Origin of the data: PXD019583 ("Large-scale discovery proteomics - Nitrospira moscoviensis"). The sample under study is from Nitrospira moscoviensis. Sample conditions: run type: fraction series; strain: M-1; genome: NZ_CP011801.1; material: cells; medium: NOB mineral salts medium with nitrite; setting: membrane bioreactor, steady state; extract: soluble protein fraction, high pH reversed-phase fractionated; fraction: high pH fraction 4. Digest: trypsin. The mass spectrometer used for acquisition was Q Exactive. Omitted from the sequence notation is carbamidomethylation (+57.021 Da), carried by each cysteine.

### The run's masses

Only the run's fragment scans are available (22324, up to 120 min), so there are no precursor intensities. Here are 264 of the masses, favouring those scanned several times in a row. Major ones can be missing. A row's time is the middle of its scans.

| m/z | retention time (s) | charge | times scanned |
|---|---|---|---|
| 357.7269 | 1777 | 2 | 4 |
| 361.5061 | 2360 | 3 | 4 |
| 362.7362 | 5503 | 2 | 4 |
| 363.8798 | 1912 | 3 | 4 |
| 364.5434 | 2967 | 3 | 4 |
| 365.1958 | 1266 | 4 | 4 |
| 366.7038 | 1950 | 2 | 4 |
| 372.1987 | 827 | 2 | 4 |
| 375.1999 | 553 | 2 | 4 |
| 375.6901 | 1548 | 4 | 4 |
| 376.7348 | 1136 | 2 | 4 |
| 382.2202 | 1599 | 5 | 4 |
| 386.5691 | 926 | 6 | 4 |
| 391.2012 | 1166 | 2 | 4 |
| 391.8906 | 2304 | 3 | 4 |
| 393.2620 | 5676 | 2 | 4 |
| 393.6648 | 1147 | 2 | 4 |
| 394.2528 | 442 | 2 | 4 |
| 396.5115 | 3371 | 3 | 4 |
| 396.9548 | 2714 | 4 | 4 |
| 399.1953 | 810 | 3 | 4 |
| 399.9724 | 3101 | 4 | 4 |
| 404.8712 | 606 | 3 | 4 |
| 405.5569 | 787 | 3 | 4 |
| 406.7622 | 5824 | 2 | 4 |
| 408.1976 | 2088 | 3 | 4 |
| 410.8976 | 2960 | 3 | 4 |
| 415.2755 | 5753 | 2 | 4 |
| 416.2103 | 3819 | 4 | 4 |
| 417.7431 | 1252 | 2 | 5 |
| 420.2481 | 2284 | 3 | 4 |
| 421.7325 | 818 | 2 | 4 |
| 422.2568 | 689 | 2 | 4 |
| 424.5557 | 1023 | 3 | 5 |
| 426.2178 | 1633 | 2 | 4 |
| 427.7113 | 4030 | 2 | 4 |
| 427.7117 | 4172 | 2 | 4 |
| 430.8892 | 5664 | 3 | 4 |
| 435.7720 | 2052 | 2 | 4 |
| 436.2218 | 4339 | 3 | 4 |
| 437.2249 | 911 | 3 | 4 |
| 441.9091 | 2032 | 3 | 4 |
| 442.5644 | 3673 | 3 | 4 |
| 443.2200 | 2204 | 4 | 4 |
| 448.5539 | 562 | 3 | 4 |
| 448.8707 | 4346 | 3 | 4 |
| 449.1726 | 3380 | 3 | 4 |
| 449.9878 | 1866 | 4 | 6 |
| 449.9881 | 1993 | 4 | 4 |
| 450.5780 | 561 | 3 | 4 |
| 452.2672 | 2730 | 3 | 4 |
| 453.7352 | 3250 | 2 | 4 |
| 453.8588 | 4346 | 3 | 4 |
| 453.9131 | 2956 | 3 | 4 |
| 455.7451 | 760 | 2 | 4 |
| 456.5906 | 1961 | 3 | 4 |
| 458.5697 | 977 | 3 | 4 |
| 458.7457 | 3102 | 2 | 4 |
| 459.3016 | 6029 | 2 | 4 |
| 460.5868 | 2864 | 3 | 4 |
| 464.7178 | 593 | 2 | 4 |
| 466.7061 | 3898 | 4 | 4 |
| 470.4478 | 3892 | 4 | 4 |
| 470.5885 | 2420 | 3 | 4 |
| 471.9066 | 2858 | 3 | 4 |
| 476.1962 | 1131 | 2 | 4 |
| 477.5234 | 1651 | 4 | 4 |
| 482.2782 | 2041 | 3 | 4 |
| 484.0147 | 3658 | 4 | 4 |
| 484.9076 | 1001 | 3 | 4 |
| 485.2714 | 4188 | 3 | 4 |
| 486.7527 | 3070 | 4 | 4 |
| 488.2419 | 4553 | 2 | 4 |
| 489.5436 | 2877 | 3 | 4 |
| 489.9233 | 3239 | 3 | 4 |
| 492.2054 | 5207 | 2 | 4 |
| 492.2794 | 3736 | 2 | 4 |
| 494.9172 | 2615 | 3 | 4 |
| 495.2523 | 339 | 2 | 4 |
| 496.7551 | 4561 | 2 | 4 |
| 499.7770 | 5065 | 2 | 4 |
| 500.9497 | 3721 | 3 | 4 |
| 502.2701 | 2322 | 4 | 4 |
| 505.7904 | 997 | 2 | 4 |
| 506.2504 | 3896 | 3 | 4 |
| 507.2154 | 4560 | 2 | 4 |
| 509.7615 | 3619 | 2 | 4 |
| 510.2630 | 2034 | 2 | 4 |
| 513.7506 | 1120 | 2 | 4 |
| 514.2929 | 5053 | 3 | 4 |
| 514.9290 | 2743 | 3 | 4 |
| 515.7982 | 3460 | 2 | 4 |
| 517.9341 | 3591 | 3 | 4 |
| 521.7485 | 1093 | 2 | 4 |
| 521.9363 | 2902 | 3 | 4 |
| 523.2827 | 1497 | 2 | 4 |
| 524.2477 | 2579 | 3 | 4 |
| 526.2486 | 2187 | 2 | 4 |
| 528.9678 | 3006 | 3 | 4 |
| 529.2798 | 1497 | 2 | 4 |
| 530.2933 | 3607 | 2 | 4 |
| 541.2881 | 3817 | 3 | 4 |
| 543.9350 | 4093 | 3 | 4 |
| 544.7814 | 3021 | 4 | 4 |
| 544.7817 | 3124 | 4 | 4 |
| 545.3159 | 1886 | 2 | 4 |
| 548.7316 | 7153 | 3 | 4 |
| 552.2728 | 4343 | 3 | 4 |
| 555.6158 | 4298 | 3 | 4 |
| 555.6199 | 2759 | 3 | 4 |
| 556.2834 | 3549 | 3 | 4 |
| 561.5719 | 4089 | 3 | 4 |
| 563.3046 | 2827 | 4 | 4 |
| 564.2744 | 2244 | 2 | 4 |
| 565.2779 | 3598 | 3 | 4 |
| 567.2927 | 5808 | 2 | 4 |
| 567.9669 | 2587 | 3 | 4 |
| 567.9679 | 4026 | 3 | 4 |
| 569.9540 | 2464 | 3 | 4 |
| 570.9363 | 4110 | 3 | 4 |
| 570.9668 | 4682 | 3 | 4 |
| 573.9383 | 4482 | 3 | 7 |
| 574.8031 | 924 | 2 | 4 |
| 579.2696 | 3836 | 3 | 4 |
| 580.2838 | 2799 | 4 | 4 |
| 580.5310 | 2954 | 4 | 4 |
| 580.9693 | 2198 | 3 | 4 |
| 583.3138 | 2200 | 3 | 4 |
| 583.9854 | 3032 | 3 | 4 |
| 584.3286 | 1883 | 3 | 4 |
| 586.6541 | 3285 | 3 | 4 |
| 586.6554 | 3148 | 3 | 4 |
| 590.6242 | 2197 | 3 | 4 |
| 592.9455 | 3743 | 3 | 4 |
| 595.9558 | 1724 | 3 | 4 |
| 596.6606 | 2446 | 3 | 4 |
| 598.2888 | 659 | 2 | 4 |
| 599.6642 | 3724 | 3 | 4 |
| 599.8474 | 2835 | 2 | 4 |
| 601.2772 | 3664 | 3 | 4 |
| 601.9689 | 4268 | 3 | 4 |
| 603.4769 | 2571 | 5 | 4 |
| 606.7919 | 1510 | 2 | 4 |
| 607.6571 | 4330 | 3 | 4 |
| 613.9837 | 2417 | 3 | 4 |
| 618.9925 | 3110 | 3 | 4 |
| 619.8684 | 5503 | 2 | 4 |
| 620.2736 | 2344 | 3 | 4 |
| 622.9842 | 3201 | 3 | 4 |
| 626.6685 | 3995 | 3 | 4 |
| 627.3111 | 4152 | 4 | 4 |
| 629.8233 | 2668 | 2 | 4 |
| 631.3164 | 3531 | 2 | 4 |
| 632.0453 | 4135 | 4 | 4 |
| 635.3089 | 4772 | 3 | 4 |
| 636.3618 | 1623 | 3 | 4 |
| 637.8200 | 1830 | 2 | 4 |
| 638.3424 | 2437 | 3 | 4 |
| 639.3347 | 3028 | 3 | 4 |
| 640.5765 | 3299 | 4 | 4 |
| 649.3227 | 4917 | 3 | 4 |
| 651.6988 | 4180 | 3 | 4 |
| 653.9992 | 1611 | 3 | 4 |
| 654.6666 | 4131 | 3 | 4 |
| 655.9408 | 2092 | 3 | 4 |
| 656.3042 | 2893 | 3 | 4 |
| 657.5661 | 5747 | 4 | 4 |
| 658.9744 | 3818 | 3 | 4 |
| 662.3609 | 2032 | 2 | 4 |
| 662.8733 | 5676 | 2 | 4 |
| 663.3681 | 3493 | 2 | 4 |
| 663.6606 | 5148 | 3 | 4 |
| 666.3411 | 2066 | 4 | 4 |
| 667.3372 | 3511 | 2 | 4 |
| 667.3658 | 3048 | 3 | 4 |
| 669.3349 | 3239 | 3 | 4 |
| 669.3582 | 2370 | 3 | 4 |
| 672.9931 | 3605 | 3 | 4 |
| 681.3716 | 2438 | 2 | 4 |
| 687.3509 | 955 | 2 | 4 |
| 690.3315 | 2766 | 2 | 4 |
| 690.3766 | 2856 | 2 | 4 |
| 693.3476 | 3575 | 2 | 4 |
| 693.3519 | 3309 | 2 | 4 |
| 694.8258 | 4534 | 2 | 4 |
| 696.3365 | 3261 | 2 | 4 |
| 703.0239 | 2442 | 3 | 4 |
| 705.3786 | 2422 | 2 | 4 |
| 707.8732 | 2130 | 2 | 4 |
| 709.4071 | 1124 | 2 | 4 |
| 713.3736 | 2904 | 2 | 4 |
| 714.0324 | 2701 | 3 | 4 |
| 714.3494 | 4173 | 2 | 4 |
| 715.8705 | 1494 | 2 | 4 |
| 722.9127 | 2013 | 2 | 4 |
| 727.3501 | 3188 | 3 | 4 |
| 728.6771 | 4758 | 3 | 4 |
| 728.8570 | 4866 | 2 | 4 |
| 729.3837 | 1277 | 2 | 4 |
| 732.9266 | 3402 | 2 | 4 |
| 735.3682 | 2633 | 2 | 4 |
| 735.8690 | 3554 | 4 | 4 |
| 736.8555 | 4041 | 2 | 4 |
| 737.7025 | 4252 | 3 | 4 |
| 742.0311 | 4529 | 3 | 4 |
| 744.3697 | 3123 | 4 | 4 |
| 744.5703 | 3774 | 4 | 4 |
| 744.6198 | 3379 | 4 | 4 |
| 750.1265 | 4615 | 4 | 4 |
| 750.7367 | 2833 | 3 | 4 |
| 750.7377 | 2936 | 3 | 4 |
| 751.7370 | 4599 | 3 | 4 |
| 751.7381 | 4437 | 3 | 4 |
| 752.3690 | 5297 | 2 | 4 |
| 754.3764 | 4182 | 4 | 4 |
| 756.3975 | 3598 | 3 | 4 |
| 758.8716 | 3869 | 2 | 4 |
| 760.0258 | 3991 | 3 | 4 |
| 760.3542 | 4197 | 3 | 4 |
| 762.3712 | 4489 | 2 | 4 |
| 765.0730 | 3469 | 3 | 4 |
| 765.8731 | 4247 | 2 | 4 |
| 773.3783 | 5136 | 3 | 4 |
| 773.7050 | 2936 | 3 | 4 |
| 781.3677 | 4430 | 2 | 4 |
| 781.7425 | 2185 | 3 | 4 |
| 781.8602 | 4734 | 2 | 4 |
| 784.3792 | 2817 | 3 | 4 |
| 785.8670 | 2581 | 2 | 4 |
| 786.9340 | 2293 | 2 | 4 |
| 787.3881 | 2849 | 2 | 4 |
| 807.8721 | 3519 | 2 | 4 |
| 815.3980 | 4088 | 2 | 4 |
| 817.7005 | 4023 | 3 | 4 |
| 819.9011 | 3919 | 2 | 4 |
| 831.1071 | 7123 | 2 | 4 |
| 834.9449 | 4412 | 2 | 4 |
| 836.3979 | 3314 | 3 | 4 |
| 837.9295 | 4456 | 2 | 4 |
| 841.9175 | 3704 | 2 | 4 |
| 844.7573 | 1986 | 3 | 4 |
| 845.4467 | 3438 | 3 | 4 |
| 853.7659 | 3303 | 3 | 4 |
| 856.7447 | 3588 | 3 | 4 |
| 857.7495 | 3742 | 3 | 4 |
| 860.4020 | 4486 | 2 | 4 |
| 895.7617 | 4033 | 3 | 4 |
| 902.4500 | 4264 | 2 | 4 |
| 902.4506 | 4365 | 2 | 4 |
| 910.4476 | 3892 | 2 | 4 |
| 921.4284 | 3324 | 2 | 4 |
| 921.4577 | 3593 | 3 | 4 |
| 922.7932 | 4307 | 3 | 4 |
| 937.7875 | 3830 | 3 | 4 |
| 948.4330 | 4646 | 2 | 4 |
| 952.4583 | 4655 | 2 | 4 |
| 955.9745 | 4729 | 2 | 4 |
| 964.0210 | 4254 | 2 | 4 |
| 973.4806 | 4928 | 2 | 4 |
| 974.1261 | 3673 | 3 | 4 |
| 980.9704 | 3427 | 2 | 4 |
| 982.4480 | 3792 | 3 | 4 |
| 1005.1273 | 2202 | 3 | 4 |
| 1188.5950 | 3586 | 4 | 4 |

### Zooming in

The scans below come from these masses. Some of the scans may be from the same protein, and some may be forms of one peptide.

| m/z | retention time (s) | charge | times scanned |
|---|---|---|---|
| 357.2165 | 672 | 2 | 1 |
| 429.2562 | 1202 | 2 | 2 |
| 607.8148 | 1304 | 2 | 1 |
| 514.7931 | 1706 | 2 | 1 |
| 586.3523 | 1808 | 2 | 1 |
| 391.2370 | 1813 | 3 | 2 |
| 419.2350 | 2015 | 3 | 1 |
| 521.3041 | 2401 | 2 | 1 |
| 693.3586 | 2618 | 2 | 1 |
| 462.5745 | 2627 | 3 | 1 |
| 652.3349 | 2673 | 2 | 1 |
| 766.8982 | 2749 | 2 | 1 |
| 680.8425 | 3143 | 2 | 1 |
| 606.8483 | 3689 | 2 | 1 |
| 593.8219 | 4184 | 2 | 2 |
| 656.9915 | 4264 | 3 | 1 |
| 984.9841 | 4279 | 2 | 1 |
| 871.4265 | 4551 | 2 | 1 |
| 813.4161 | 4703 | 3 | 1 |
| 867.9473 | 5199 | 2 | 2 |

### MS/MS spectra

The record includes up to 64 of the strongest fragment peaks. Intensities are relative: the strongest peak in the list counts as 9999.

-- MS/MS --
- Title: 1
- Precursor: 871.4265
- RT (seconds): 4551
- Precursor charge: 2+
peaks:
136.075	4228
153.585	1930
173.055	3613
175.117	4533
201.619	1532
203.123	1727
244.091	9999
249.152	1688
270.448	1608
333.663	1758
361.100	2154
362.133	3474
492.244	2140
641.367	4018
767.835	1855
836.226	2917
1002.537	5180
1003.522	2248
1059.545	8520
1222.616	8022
Best match: DGALYYGPYTPANALR (90%)
Protein: UvrABC system protein C (uvrC, A0A0K2G7N2)
Fragment ions: y(1) 175.117, y(6) 641.367, y(9) 1002.537, y(10) 1059.545, y(11) 1222.616, b(2) 173.055, b(3) 244.091, imm Y 136.075

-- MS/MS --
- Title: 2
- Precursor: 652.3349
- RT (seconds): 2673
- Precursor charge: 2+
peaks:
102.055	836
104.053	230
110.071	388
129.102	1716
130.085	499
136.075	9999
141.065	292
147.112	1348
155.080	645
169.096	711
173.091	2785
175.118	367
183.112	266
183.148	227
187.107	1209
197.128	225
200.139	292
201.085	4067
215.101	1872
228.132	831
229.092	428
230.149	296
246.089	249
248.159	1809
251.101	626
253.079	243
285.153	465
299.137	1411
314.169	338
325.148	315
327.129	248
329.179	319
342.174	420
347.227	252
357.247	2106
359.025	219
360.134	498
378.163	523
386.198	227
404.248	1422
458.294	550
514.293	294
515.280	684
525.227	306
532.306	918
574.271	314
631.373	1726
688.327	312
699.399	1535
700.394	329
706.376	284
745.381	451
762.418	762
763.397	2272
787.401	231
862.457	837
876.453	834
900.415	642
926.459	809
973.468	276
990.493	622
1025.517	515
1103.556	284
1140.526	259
Best match: AELNNMVQGVTK (99%)
Protein: Large ribosomal subunit protein uL6 (rplF, A0A0K2G9V7)
Fragment ions: y(1) 147.112, y(2) 248.159, y(3) 347.227, y(4) 404.248, y(5) 532.306, y(6) 631.373, y(7) 762.418, y(8) 876.453, y(9) 990.493, b(2) 201.085, b(3) 314.169, b(8) 900.415, y(1)-H2O 129.102, y(1)-NH3 130.085, y(2)-H2O 230.149, y(5)-H2O 514.293, y(5)-NH3 515.280, y(7)-NH3 745.381, y(9)-NH3 973.468, b(5)-NH3 525.227, b(11)-NH3 1140.526, a(2) 173.091, internal-VQG 285.153, internal-LNN 342.174, internal-NNM 360.134, internal-QGVT 386.198, imm E 102.055, imm M 104.053

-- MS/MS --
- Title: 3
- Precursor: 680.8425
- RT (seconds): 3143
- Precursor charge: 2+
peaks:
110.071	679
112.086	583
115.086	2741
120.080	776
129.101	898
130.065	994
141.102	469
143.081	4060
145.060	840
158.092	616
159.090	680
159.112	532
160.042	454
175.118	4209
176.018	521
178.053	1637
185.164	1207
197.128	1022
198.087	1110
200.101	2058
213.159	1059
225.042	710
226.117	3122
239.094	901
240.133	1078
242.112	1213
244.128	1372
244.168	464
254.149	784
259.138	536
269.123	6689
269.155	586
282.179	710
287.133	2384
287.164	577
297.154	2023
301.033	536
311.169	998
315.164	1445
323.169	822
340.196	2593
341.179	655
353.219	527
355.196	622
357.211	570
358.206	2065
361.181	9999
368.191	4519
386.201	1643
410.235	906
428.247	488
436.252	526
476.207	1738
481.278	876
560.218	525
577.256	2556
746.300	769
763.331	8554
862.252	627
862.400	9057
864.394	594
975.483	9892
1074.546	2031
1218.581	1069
Best match: AAGSVIVWTDGER (99%)
Protein: Phosphopentomutase (NITMOv2_2483, A0A0K2GD63)
Fragment ions: y(1) 175.118, y(3) 361.181, y(4) 476.207, y(5) 577.256, y(6) 763.331, y(7) 862.400, y(8) 975.483, y(9) 1074.546, b(2) 143.081, b(3) 200.101, b(4) 287.133, b(5) 386.201, y(1)-NH3 158.092, y(6)-NH3 746.300, b(4)-H2O 269.123, b(5)-H2O 368.191, b(6)-H2O 481.278, a(2) 115.086, a(4) 259.138, a(5) 358.206, internal-GS 145.060, internal-VI-CO 185.164, internal-VI 213.159, internal-GSV-H2O 226.117, internal-GSV 244.128, internal-AGSV 315.164, internal-GSVI 357.211, imm R-NH3 112.086, imm W 159.090

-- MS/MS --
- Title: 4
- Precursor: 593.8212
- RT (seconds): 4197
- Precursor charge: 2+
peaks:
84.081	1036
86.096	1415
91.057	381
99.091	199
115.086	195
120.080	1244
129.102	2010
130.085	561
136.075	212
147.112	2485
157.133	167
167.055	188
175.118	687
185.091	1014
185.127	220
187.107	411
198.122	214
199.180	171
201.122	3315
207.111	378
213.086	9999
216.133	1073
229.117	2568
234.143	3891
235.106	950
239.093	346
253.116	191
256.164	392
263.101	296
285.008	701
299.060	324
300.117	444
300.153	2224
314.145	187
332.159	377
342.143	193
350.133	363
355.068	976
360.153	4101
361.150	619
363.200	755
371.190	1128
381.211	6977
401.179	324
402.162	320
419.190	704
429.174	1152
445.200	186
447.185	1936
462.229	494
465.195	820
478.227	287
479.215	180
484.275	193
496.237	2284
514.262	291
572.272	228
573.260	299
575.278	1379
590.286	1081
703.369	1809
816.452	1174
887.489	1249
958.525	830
Best match: DLAALIQTGER (99%)
Protein: UDP-glucose 6-dehydrogenase (udg, A0A0K2GIT0)
Fragment ions: y(1) 175.118, y(4) 462.229, y(5) 590.286, y(6) 703.369, y(7) 816.452, y(8) 887.489, y(9) 958.525, b(2) 229.117, b(3) 300.153, b(4) 371.190, b(5) 484.275, y(4)-NH3 445.200, y(5)-H2O 572.272, y(5)-NH3 573.260, a(2) 201.122, internal-LAA 256.164, imm L/I 86.096

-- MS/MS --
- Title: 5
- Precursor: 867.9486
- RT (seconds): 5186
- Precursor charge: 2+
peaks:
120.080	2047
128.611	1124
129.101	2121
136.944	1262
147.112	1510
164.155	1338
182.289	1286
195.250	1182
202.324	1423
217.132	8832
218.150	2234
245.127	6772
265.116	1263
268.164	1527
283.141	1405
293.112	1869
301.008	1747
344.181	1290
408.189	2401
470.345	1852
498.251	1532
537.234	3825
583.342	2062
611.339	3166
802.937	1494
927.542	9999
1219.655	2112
Best match: GDVPFYEPGITELVAK (90%)
Protein: UDP-glucose 6-dehydrogenase (udg, A0A0K2GIT0)
Fragment ions: y(1) 147.112, y(2) 218.150, y(9) 927.542, y(11) 1219.655, y(1)-H2O 129.101, internal-PGI 268.164, internal-ITE 344.181, internal-PFY 408.189, internal-PFYE 537.234, internal-PGITEL 611.339, imm F 120.080

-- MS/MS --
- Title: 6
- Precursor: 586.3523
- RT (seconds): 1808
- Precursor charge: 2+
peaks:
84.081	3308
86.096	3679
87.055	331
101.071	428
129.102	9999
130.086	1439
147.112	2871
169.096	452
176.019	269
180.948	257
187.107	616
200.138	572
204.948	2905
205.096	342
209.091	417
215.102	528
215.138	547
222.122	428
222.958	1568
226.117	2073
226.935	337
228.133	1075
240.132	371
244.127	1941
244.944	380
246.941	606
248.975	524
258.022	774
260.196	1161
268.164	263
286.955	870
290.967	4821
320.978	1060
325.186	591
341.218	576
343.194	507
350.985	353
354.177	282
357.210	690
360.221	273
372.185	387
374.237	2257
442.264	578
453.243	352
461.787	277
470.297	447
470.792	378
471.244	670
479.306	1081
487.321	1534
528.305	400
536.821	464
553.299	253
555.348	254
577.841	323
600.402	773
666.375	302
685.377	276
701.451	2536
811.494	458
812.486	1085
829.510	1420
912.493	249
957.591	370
Best match: VDKQTIINIK (99%)
Protein: Large ribosomal subunit protein uL6 (rplF, A0A0K2G9V7)
Fragment ions: y(1) 147.112, y(2) 260.196, y(3) 374.237, y(4) 487.321, y(5) 600.402, y(6) 701.451, y(7) 829.510, y(8)²⁺ 479.306, y(9)²⁺ 536.821, b(2) 215.102, b(3) 343.194, b(6) 685.377, y(1)-H2O 129.102, y(1)-NH3 130.086, y(3)-NH3 357.210, y(4)-NH3 470.297, y(7)-H2O 811.494, y(7)-NH3 812.486, y(8)-NH3²⁺ 470.792, y(9)-NH3²⁺ 528.305, b(3)-H2O 325.186, b(4)-H2O 453.243, a(2) 187.107, precursor-NH3²⁺ 577.841, internal-IIN 341.218, internal-DKQ 372.185, internal-TIIN 442.264, imm K-NH3 84.081, imm L/I 86.096, imm N 87.055, imm Q 101.071

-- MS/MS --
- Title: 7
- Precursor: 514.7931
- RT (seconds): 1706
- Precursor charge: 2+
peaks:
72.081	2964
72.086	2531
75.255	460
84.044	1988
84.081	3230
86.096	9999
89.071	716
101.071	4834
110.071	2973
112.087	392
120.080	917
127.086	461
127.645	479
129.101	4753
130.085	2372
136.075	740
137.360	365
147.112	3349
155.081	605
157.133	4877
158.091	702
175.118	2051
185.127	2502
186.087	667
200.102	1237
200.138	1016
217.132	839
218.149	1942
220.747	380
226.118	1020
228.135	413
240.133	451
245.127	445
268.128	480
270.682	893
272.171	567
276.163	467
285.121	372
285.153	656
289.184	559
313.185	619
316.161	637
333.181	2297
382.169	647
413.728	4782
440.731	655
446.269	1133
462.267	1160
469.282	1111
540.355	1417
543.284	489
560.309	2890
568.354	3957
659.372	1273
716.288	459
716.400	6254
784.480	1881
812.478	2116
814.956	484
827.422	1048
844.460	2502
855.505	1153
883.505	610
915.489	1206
Best match: LAQGVNLGTR (99%)
Protein: Phosphopentomutase (NITMOv2_2483, A0A0K2GD63)
Fragment ions: y(1) 175.118, y(2) 276.163, y(3) 333.181, y(4) 446.269, y(5) 560.309, y(6) 659.372, y(7) 716.400, y(8) 844.460, y(9) 915.489, b(2) 185.127, b(3) 313.185, y(1)-NH3 158.091, y(3)-NH3 316.161, y(5)-NH3 543.284, y(8)-NH3 827.422, y(8)-H2O²⁺ 413.728, a(2) 157.133, internal-QG 186.087, internal-AQ 200.102, internal-QGV 285.153, imm V 72.081, imm Q-NH3 84.044, imm L/I 86.096, imm Q 101.071, imm R-NH3 112.087

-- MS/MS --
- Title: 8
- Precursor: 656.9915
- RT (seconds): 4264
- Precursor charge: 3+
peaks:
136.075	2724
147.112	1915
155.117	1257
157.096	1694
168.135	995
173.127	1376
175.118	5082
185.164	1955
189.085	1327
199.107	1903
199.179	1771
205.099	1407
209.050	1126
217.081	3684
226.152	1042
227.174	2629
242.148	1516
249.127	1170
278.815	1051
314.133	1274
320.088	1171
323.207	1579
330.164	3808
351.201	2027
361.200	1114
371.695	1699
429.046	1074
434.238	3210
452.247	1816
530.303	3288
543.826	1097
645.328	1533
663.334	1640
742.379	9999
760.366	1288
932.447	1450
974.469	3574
Best match: TDLVSEPPGVTMPDQLNR (90%)
Protein: Phosphopentomutase (NITMOv2_2483, A0A0K2GD63)
Fragment ions: y(1) 175.118, y(4) 530.303, y(5) 645.328, y(6) 742.379, y(6)²⁺ 371.695, y(8) 974.469, b(2) 217.081, b(3) 330.164, a(2) 189.085, internal-GV 157.096, internal-QL 242.148, internal-SEP 314.133, internal-PPGV 351.201, internal-PPGVT 452.247

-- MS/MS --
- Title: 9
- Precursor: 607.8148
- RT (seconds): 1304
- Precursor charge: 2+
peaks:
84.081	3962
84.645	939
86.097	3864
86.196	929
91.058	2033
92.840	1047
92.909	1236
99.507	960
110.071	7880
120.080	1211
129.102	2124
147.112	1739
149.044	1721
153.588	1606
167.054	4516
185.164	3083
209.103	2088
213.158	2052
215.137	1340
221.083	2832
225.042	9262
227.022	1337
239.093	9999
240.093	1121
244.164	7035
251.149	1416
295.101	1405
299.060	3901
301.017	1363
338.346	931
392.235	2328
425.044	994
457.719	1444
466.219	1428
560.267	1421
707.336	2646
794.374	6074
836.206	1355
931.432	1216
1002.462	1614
Best match: IVAHSFAGEAGR (90%)
Protein: Phosphopentomutase (NITMOv2_2483, A0A0K2GD63)
Fragment ions: y(7) 707.336, y(8) 794.374, y(9) 931.432, y(9)²⁺ 466.219, y(10) 1002.462, b(2) 213.158, a(2) 185.164, imm L/I 86.097, imm H 110.071, imm F 120.080

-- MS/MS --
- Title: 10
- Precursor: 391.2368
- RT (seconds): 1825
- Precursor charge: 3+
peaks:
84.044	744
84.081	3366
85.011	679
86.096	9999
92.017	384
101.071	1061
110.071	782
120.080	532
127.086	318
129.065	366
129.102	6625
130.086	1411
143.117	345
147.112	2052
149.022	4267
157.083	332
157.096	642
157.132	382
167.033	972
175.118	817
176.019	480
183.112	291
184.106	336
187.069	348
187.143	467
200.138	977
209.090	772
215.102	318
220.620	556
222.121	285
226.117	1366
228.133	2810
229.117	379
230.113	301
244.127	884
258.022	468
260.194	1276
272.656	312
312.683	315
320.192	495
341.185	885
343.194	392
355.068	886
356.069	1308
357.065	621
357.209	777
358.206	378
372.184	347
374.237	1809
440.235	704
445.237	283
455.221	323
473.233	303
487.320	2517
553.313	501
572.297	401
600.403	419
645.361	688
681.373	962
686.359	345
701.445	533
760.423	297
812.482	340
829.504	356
The same neutral mass as scan 6, at another charge and at about the same time. The peaks in common include scan 6's b(3), y(1), y(2), y(3), y(4), y(5), y(6) and y(7).
Best match: VDKQTIINIK (99%)
Protein: Large ribosomal subunit protein uL6 (rplF, A0A0K2G9V7)
Fragment ions: y(1) 147.112, y(2) 260.194, y(3) 374.237, y(4) 487.320, y(5) 600.403, y(6) 701.445, y(7) 829.504, b(2) 215.102, b(3) 343.194, b(5) 572.297, y(1)-H2O 129.102, y(1)-NH3 130.086, y(3)-NH3 357.209, y(7)-NH3 812.482, internal-KQT 358.206, internal-DKQ 372.184, internal-DKQT 473.233, imm Q-NH3 84.044, imm K-NH3 84.081, imm L/I 86.096, imm Q 101.071

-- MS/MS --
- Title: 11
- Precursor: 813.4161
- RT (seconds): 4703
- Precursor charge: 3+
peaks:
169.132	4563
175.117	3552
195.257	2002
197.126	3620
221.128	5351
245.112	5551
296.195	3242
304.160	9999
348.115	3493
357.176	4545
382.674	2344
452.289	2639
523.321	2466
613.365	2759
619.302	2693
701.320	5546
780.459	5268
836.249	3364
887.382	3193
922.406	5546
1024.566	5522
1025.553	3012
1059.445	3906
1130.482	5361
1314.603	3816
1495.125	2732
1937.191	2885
Best match: RNTEEAWGDALAVPVVGVAEKPE picked at isotope +1 (90%)
Protein: Cytochrome bd oxidase, subunit I (NITMOv2_2988, A0A0K2GEL5)
Fragment ions: y(2) 245.112, y(10) 1024.566, b(6) 701.320, b(9) 1059.445, b(10) 1130.482, b(12) 1314.603, internal-VPV 296.195, internal-GDAL 357.176, internal-PVVGVA 523.321

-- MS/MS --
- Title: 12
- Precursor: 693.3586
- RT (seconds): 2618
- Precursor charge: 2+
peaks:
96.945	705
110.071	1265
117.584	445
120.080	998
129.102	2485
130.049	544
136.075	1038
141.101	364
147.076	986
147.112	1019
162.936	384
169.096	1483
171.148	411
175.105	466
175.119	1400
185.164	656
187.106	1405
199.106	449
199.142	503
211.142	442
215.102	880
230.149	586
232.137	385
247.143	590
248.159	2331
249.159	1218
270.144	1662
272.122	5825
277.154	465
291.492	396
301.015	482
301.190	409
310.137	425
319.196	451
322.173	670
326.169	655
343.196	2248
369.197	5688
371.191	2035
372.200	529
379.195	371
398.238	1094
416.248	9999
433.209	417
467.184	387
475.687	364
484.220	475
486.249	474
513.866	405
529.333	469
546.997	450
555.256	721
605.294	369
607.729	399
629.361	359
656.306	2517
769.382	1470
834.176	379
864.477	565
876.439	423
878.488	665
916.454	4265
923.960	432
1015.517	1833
Best match: VGDVVFITADHGR (99%)
Protein: Phosphopentomutase (NITMOv2_2483, A0A0K2GD63)
Fragment ions: y(1) 175.119, y(2) 232.137, y(3) 369.197, y(4) 484.220, y(5) 555.256, y(6) 656.306, y(7) 769.382, y(8) 916.454, y(9) 1015.517, b(3) 272.122, b(4) 371.191, a(2) 129.102, a(4) 343.196, internal-VV-CO 171.148, internal-DV-CO 187.106, internal-VV 199.142, internal-DV 215.102, internal-VF 247.143, imm H 110.071, imm F 120.080

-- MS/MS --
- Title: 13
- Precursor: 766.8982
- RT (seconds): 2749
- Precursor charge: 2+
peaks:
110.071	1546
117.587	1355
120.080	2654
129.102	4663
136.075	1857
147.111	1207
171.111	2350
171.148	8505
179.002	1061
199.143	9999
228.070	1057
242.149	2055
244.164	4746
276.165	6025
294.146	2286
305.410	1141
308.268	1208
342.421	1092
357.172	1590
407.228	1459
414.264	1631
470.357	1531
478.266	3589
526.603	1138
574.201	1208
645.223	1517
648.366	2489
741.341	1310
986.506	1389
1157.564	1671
Best match: VVIGADSDQAVAIM(ox)K (90%)
Protein: UDP-glucose 6-dehydrogenase (udg, A0A0K2GIT0)
Fragment ions: y(1) 147.111, y(2) 294.146, y(3) 407.228, y(4) 478.266, y(6) 648.366, b(2) 199.143, y(1)-H2O 129.102, y(4)-CH4SO 414.264, y(12)-CH4SO 1157.564, a(2) 171.148, internal-IGA 242.149, internal-IGAD 357.172

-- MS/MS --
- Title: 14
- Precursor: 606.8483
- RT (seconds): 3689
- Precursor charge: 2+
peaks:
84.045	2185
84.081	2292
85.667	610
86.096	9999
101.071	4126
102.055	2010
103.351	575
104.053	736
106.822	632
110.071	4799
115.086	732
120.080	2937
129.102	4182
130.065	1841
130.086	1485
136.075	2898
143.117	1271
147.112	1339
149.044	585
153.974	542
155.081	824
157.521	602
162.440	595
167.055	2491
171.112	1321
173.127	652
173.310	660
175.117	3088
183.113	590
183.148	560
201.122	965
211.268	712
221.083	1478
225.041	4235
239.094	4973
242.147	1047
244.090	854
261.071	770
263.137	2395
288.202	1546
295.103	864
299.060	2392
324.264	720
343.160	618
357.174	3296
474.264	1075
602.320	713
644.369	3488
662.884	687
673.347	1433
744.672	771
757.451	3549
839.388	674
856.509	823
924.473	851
Best match: LDQVIGIGEIR (99%)
Protein: UvrABC system protein C (uvrC, A0A0K2G7N2)
Fragment ions: y(1) 175.117, y(2) 288.202, y(4) 474.264, y(6) 644.369, y(7) 757.451, y(8) 856.509, b(3) 357.174, a(2) 201.122, internal-DQV 343.160, imm E-H2O 84.045, imm L/I 86.096, imm Q 101.071, imm E 102.055

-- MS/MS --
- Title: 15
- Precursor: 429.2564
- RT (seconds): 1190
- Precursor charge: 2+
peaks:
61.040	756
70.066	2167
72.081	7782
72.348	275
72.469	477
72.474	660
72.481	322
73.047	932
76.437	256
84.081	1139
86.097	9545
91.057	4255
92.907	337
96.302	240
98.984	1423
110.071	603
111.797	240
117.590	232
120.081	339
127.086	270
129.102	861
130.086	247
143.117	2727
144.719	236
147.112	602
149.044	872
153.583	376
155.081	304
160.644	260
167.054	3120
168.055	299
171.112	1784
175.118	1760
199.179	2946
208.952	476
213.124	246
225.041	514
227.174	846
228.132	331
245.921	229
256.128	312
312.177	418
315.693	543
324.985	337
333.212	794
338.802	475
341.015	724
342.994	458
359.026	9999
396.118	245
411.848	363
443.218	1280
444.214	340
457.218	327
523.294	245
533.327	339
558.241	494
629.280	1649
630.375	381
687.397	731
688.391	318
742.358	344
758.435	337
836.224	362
Best match: VAGPTVSVK (99%)
Protein: Large ribosomal subunit protein uL6 (rplF, A0A0K2G9V7)
Fragment ions: y(1) 147.112, y(3) 333.212, y(5) 533.327, y(6) 630.375, y(6)²⁺ 315.693, y(7) 687.397, y(8) 758.435, b(2) 171.112, b(3) 228.132, y(1)-H2O 129.102, y(1)-NH3 130.086, a(2) 143.117, internal-GPT 256.128, imm P 70.066, imm V 72.081, imm K-NH3 84.081
Further peaks fit a co-eluting peptide: LLADMHR [z=2] - y(1) 175.118, b(2) 227.174, y(2) 312.177, y(3) 443.218, y(4) 558.241, y(5) 629.280, y(6) 742.358

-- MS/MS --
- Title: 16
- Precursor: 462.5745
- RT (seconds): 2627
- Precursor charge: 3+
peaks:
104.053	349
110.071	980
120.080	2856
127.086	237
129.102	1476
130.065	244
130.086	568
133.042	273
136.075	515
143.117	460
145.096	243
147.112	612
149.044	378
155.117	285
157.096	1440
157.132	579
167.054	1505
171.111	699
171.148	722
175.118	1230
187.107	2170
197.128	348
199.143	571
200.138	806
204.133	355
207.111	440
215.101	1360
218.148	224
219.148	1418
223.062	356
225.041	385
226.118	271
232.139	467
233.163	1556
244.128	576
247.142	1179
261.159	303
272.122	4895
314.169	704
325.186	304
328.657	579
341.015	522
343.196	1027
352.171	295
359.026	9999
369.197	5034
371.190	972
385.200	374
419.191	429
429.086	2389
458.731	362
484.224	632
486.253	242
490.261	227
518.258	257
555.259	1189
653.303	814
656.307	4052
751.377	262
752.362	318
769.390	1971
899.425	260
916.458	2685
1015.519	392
Same neutral mass as scan 12, at another charge and at about the same time. Shared peaks include scan 12's y(2), y(3), y(4), y(5), y(6), y(7), y(8) and y(9).
Best match: VGDVVFITADHGR (99%)
Protein: Phosphopentomutase (NITMOv2_2483, A0A0K2GD63)
Fragment ions: y(1) 175.118, y(2) 232.139, y(3) 369.197, y(4) 484.224, y(5) 555.259, y(6) 656.307, y(6)²⁺ 328.657, y(7) 769.390, y(7)²⁺ 385.200, y(8) 916.458, y(8)²⁺ 458.731, y(9) 1015.519, b(2) 157.096, b(3) 272.122, b(4) 371.190, y(3)-NH3 352.171, y(7)-H2O 751.377, y(7)-NH3 752.362, y(8)-NH3 899.425, a(2) 129.102, a(3) 244.128, a(4) 343.196, internal-VV-CO 171.148, internal-DV-CO 187.107, internal-VV 199.143, internal-DV 215.101, internal-VF-CO 219.148, internal-FI-CO 233.163, internal-VF 247.142, internal-FI 261.159, internal-DVV 314.169, imm H 110.071, imm F 120.080

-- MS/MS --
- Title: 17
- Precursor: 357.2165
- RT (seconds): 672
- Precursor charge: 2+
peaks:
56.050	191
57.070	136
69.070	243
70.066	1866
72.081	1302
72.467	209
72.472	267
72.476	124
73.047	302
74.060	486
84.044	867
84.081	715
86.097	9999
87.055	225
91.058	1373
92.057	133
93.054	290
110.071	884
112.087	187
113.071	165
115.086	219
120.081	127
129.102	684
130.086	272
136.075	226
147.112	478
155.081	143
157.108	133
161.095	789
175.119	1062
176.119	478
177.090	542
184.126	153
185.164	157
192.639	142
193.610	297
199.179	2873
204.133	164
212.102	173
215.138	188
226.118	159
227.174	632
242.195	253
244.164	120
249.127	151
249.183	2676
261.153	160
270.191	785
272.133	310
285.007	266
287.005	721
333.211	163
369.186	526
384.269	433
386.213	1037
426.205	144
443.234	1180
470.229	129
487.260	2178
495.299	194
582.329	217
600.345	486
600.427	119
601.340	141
Best match: no reliable match

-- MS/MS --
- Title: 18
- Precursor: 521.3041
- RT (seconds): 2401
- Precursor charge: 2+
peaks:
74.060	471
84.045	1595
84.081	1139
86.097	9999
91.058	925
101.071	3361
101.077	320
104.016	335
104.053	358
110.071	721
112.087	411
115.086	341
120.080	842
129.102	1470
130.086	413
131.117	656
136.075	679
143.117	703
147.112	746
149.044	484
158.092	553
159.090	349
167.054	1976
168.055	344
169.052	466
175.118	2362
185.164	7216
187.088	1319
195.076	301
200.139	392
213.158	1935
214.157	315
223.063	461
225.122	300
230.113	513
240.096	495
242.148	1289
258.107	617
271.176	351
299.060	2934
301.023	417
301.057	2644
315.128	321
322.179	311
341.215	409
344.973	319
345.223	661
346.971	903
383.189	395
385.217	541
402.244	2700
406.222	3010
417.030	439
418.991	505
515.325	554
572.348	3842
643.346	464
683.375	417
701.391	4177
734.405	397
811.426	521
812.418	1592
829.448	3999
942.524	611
Best match: VLQEGLGGIR (99%)
Protein: ABC transporter related protein (NITMOv2_3508, A0A0K2GG29)
Fragment ions: y(1) 175.118, y(3) 345.223, y(4) 402.244, y(5) 515.325, y(6) 572.348, y(7) 701.391, y(8) 829.448, y(9) 942.524, b(2) 213.158, b(3) 341.215, y(1)-NH3 158.092, y(2)-NH3 271.176, y(4)-NH3 385.217, y(7)-H2O 683.375, y(8)-NH3 812.418, y(8)-H2O²⁺ 406.222, a(2) 185.164, internal-QE-CO 230.113, internal-QE-H2O 240.096, internal-LQ 242.148, internal-QE 258.107, internal-QEG 315.128, imm E-H2O 84.045, imm L/I 86.097, imm Q 101.071, imm R-NH3 112.087

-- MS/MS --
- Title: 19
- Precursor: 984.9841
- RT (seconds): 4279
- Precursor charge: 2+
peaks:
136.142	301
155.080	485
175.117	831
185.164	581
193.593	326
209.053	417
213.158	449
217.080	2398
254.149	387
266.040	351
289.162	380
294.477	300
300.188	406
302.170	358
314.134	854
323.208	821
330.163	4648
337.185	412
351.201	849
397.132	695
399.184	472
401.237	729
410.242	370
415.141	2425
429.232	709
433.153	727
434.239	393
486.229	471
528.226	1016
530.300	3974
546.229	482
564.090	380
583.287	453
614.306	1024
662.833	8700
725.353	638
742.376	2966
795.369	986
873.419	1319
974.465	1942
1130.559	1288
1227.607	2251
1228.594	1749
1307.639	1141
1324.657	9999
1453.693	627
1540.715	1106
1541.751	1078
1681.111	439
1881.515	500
Same neutral mass as scan 8, in a different charge state and at about the same time. The peaks in common include that scan's b(2), b(3), y(1), y(4), y(6) and y(8).
Best match: TDLVSEPPGVTMPDQLNR (99%)
Protein: Phosphopentomutase (NITMOv2_2483, A0A0K2GD63)
Fragment ions: y(1) 175.117, y(2) 289.162, y(4) 530.300, y(6) 742.376, y(7) 873.419, y(8) 974.465, y(10) 1130.559, y(11)²⁺ 614.306, y(12)²⁺ 662.833, y(13) 1453.693, y(14) 1540.715, b(2) 217.080, b(3) 330.163, b(4) 429.232, y(6)-NH3 725.353, y(12)-NH3 1307.639, a(3) 302.170, a(4) 401.237, internal-PG 155.080, internal-LV-CO 185.164, internal-LV 213.158, internal-PGV 254.149, internal-LVS 300.188, internal-SEP 314.134, internal-PPGV 351.201, internal-PPGVTM 583.287

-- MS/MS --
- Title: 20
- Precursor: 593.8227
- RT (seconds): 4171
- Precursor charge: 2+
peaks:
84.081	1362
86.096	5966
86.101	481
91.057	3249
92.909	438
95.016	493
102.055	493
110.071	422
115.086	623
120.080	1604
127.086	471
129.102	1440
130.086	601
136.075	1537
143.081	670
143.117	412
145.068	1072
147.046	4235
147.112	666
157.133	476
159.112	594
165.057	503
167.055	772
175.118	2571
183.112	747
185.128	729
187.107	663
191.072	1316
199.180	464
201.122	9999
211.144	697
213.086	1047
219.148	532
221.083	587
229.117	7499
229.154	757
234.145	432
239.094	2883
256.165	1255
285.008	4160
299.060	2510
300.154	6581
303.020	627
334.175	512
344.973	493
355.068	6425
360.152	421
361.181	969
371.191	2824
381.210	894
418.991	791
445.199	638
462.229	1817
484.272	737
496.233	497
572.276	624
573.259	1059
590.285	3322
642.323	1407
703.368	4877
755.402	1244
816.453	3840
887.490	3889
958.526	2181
Same precursor as scan 4 and at about the same time. Shared peaks include that scan's b(5), y(1), y(4), y(5), y(6), y(7), y(8) and y(9).
Best match: DLAALIQTGER (99%)
Protein: UDP-glucose 6-dehydrogenase (udg, A0A0K2GIT0)
Fragment ions: y(1) 175.118, y(3) 361.181, y(4) 462.229, y(5) 590.285, y(6) 703.368, y(7) 816.453, y(8) 887.490, y(9) 958.526, b(2) 229.117, b(3) 300.154, b(4) 371.191, b(5) 484.272, y(4)-NH3 445.199, y(5)-H2O 572.276, y(5)-NH3 573.259, a(2) 201.122, internal-AA-CO 115.086, internal-AA 143.081, internal-LA-CO 157.133, internal-LA 185.128, internal-LAA 256.165, imm L/I 86.096, imm E 102.055

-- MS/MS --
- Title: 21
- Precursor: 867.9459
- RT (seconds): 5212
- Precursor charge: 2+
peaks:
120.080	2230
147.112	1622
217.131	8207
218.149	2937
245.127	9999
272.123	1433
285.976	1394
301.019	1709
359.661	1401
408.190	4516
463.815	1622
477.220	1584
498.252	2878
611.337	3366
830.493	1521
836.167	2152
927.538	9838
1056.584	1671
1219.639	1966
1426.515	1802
The same precursor as scan 5 and at about the same time. Recurring here: scan 5's y(1), y(2), y(9) and y(11).
Best match: GDVPFYEPGITELVAK (90%)
Protein: UDP-glucose 6-dehydrogenase (udg, A0A0K2GIT0)
Fragment ions: y(1) 147.112, y(2) 218.149, y(8) 830.493, y(9) 927.538, y(10) 1056.584, y(11) 1219.639, b(3) 272.123, internal-PFY 408.190, internal-PGITE 498.252, internal-PGITEL 611.337, imm F 120.080

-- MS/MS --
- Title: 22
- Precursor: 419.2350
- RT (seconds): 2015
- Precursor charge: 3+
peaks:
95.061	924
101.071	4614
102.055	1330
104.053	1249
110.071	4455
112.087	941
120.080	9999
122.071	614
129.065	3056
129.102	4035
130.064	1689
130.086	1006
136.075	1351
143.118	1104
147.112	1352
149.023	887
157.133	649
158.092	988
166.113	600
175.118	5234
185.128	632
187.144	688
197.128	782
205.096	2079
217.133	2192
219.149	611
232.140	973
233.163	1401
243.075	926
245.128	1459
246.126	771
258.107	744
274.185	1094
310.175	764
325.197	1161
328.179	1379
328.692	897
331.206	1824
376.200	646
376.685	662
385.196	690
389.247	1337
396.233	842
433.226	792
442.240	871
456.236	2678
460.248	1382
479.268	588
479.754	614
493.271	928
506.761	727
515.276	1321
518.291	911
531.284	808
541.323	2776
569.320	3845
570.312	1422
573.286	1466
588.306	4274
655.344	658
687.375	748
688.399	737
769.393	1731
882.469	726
Best match: RPAMLVGAEVGR (99%)
Protein: Pyruvate decarboxylase (cfp, A0A0K2GF34)
Fragment ions: y(1) 175.118, y(2) 232.140, y(3) 331.206, y(4) 460.248, y(5) 531.284, y(6) 588.306, y(7) 687.375, b(3) 325.197, b(4) 456.236, b(5) 569.320, y(1)-NH3 158.092, y(4)-H2O 442.240, a(5) 541.323, internal-GAE 258.107, imm E 102.055, imm M 104.053, imm R-NH3 112.087

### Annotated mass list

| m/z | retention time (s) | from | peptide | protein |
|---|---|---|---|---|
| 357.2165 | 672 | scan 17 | unknown | - |
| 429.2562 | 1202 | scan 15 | VAGPTVSVK | rplF |
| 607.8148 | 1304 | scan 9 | IVAHSFAGEAGR | Phosphopentomutase (A0A0K2GD63) |
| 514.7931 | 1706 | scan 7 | LAQGVNLGTR | Phosphopentomutase (A0A0K2GD63) |
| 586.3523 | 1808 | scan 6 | VDKQTIINIK | rplF |
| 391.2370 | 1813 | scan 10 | VDKQTIINIK | rplF |
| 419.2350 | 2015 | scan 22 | RPAMLVGAEVGR | cfp |
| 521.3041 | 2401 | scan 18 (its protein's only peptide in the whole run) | VLQEGLGGIR | ABC transporter related protein (A0A0K2GG29) (rests on one peptide) |
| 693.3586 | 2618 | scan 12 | VGDVVFITADHGR | Phosphopentomutase (A0A0K2GD63) |
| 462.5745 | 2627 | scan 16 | VGDVVFITADHGR | Phosphopentomutase (A0A0K2GD63) |
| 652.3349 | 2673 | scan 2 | AELNNMVQGVTK | rplF |
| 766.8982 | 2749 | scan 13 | VVIGADSDQAVAIM(ox)K | udg |
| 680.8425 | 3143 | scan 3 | AAGSVIVWTDGER | Phosphopentomutase (A0A0K2GD63) |
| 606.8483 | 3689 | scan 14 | LDQVIGIGEIR | uvrC |
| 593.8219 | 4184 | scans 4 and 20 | DLAALIQTGER | udg |
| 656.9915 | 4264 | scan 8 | TDLVSEPPGVTMPDQLNR | Phosphopentomutase (A0A0K2GD63) |
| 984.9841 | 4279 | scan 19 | TDLVSEPPGVTMPDQLNR | Phosphopentomutase (A0A0K2GD63) |
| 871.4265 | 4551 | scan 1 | DGALYYGPYTPANALR | uvrC |
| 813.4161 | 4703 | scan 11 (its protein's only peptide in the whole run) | RNTEEAWGDALAVPVVGVAEKPE picked at isotope +1 | Cytochrome bd oxidase, subunit I (A0A0K2GEL5) (rests on one peptide) |
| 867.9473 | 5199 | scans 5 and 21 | GDVPFYEPGITELVAK | udg |

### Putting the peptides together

- Scans 1 and 14: 2 peptides of UvrABC system protein C (uvrC, A0A0K2G7N2). These scans cover residues 124-139 and 557-567 of its 607 residues.
- Scans 2, 6, 10 and 15: 3 peptides of Large ribosomal subunit protein uL6 (rplF, A0A0K2G9V7). These scans cover residues 19-27, 70-81 and 125-134 of its 178 residues.
- Scans 3, 7, 8, 9, 12, 16 and 19: 5 peptides of Phosphopentomutase (NITMOv2_2483, A0A0K2GD63). These scans cover residues 143-155, 191-202, 209-226, 308-320 and 343-352 of its 384 residues.
- Scans 4, 5, 13, 20 and 21: 3 peptides of UDP-glucose 6-dehydrogenase (udg, A0A0K2GIT0). These scans cover residues 42-57, 168-182 and 267-277 of its 438 residues.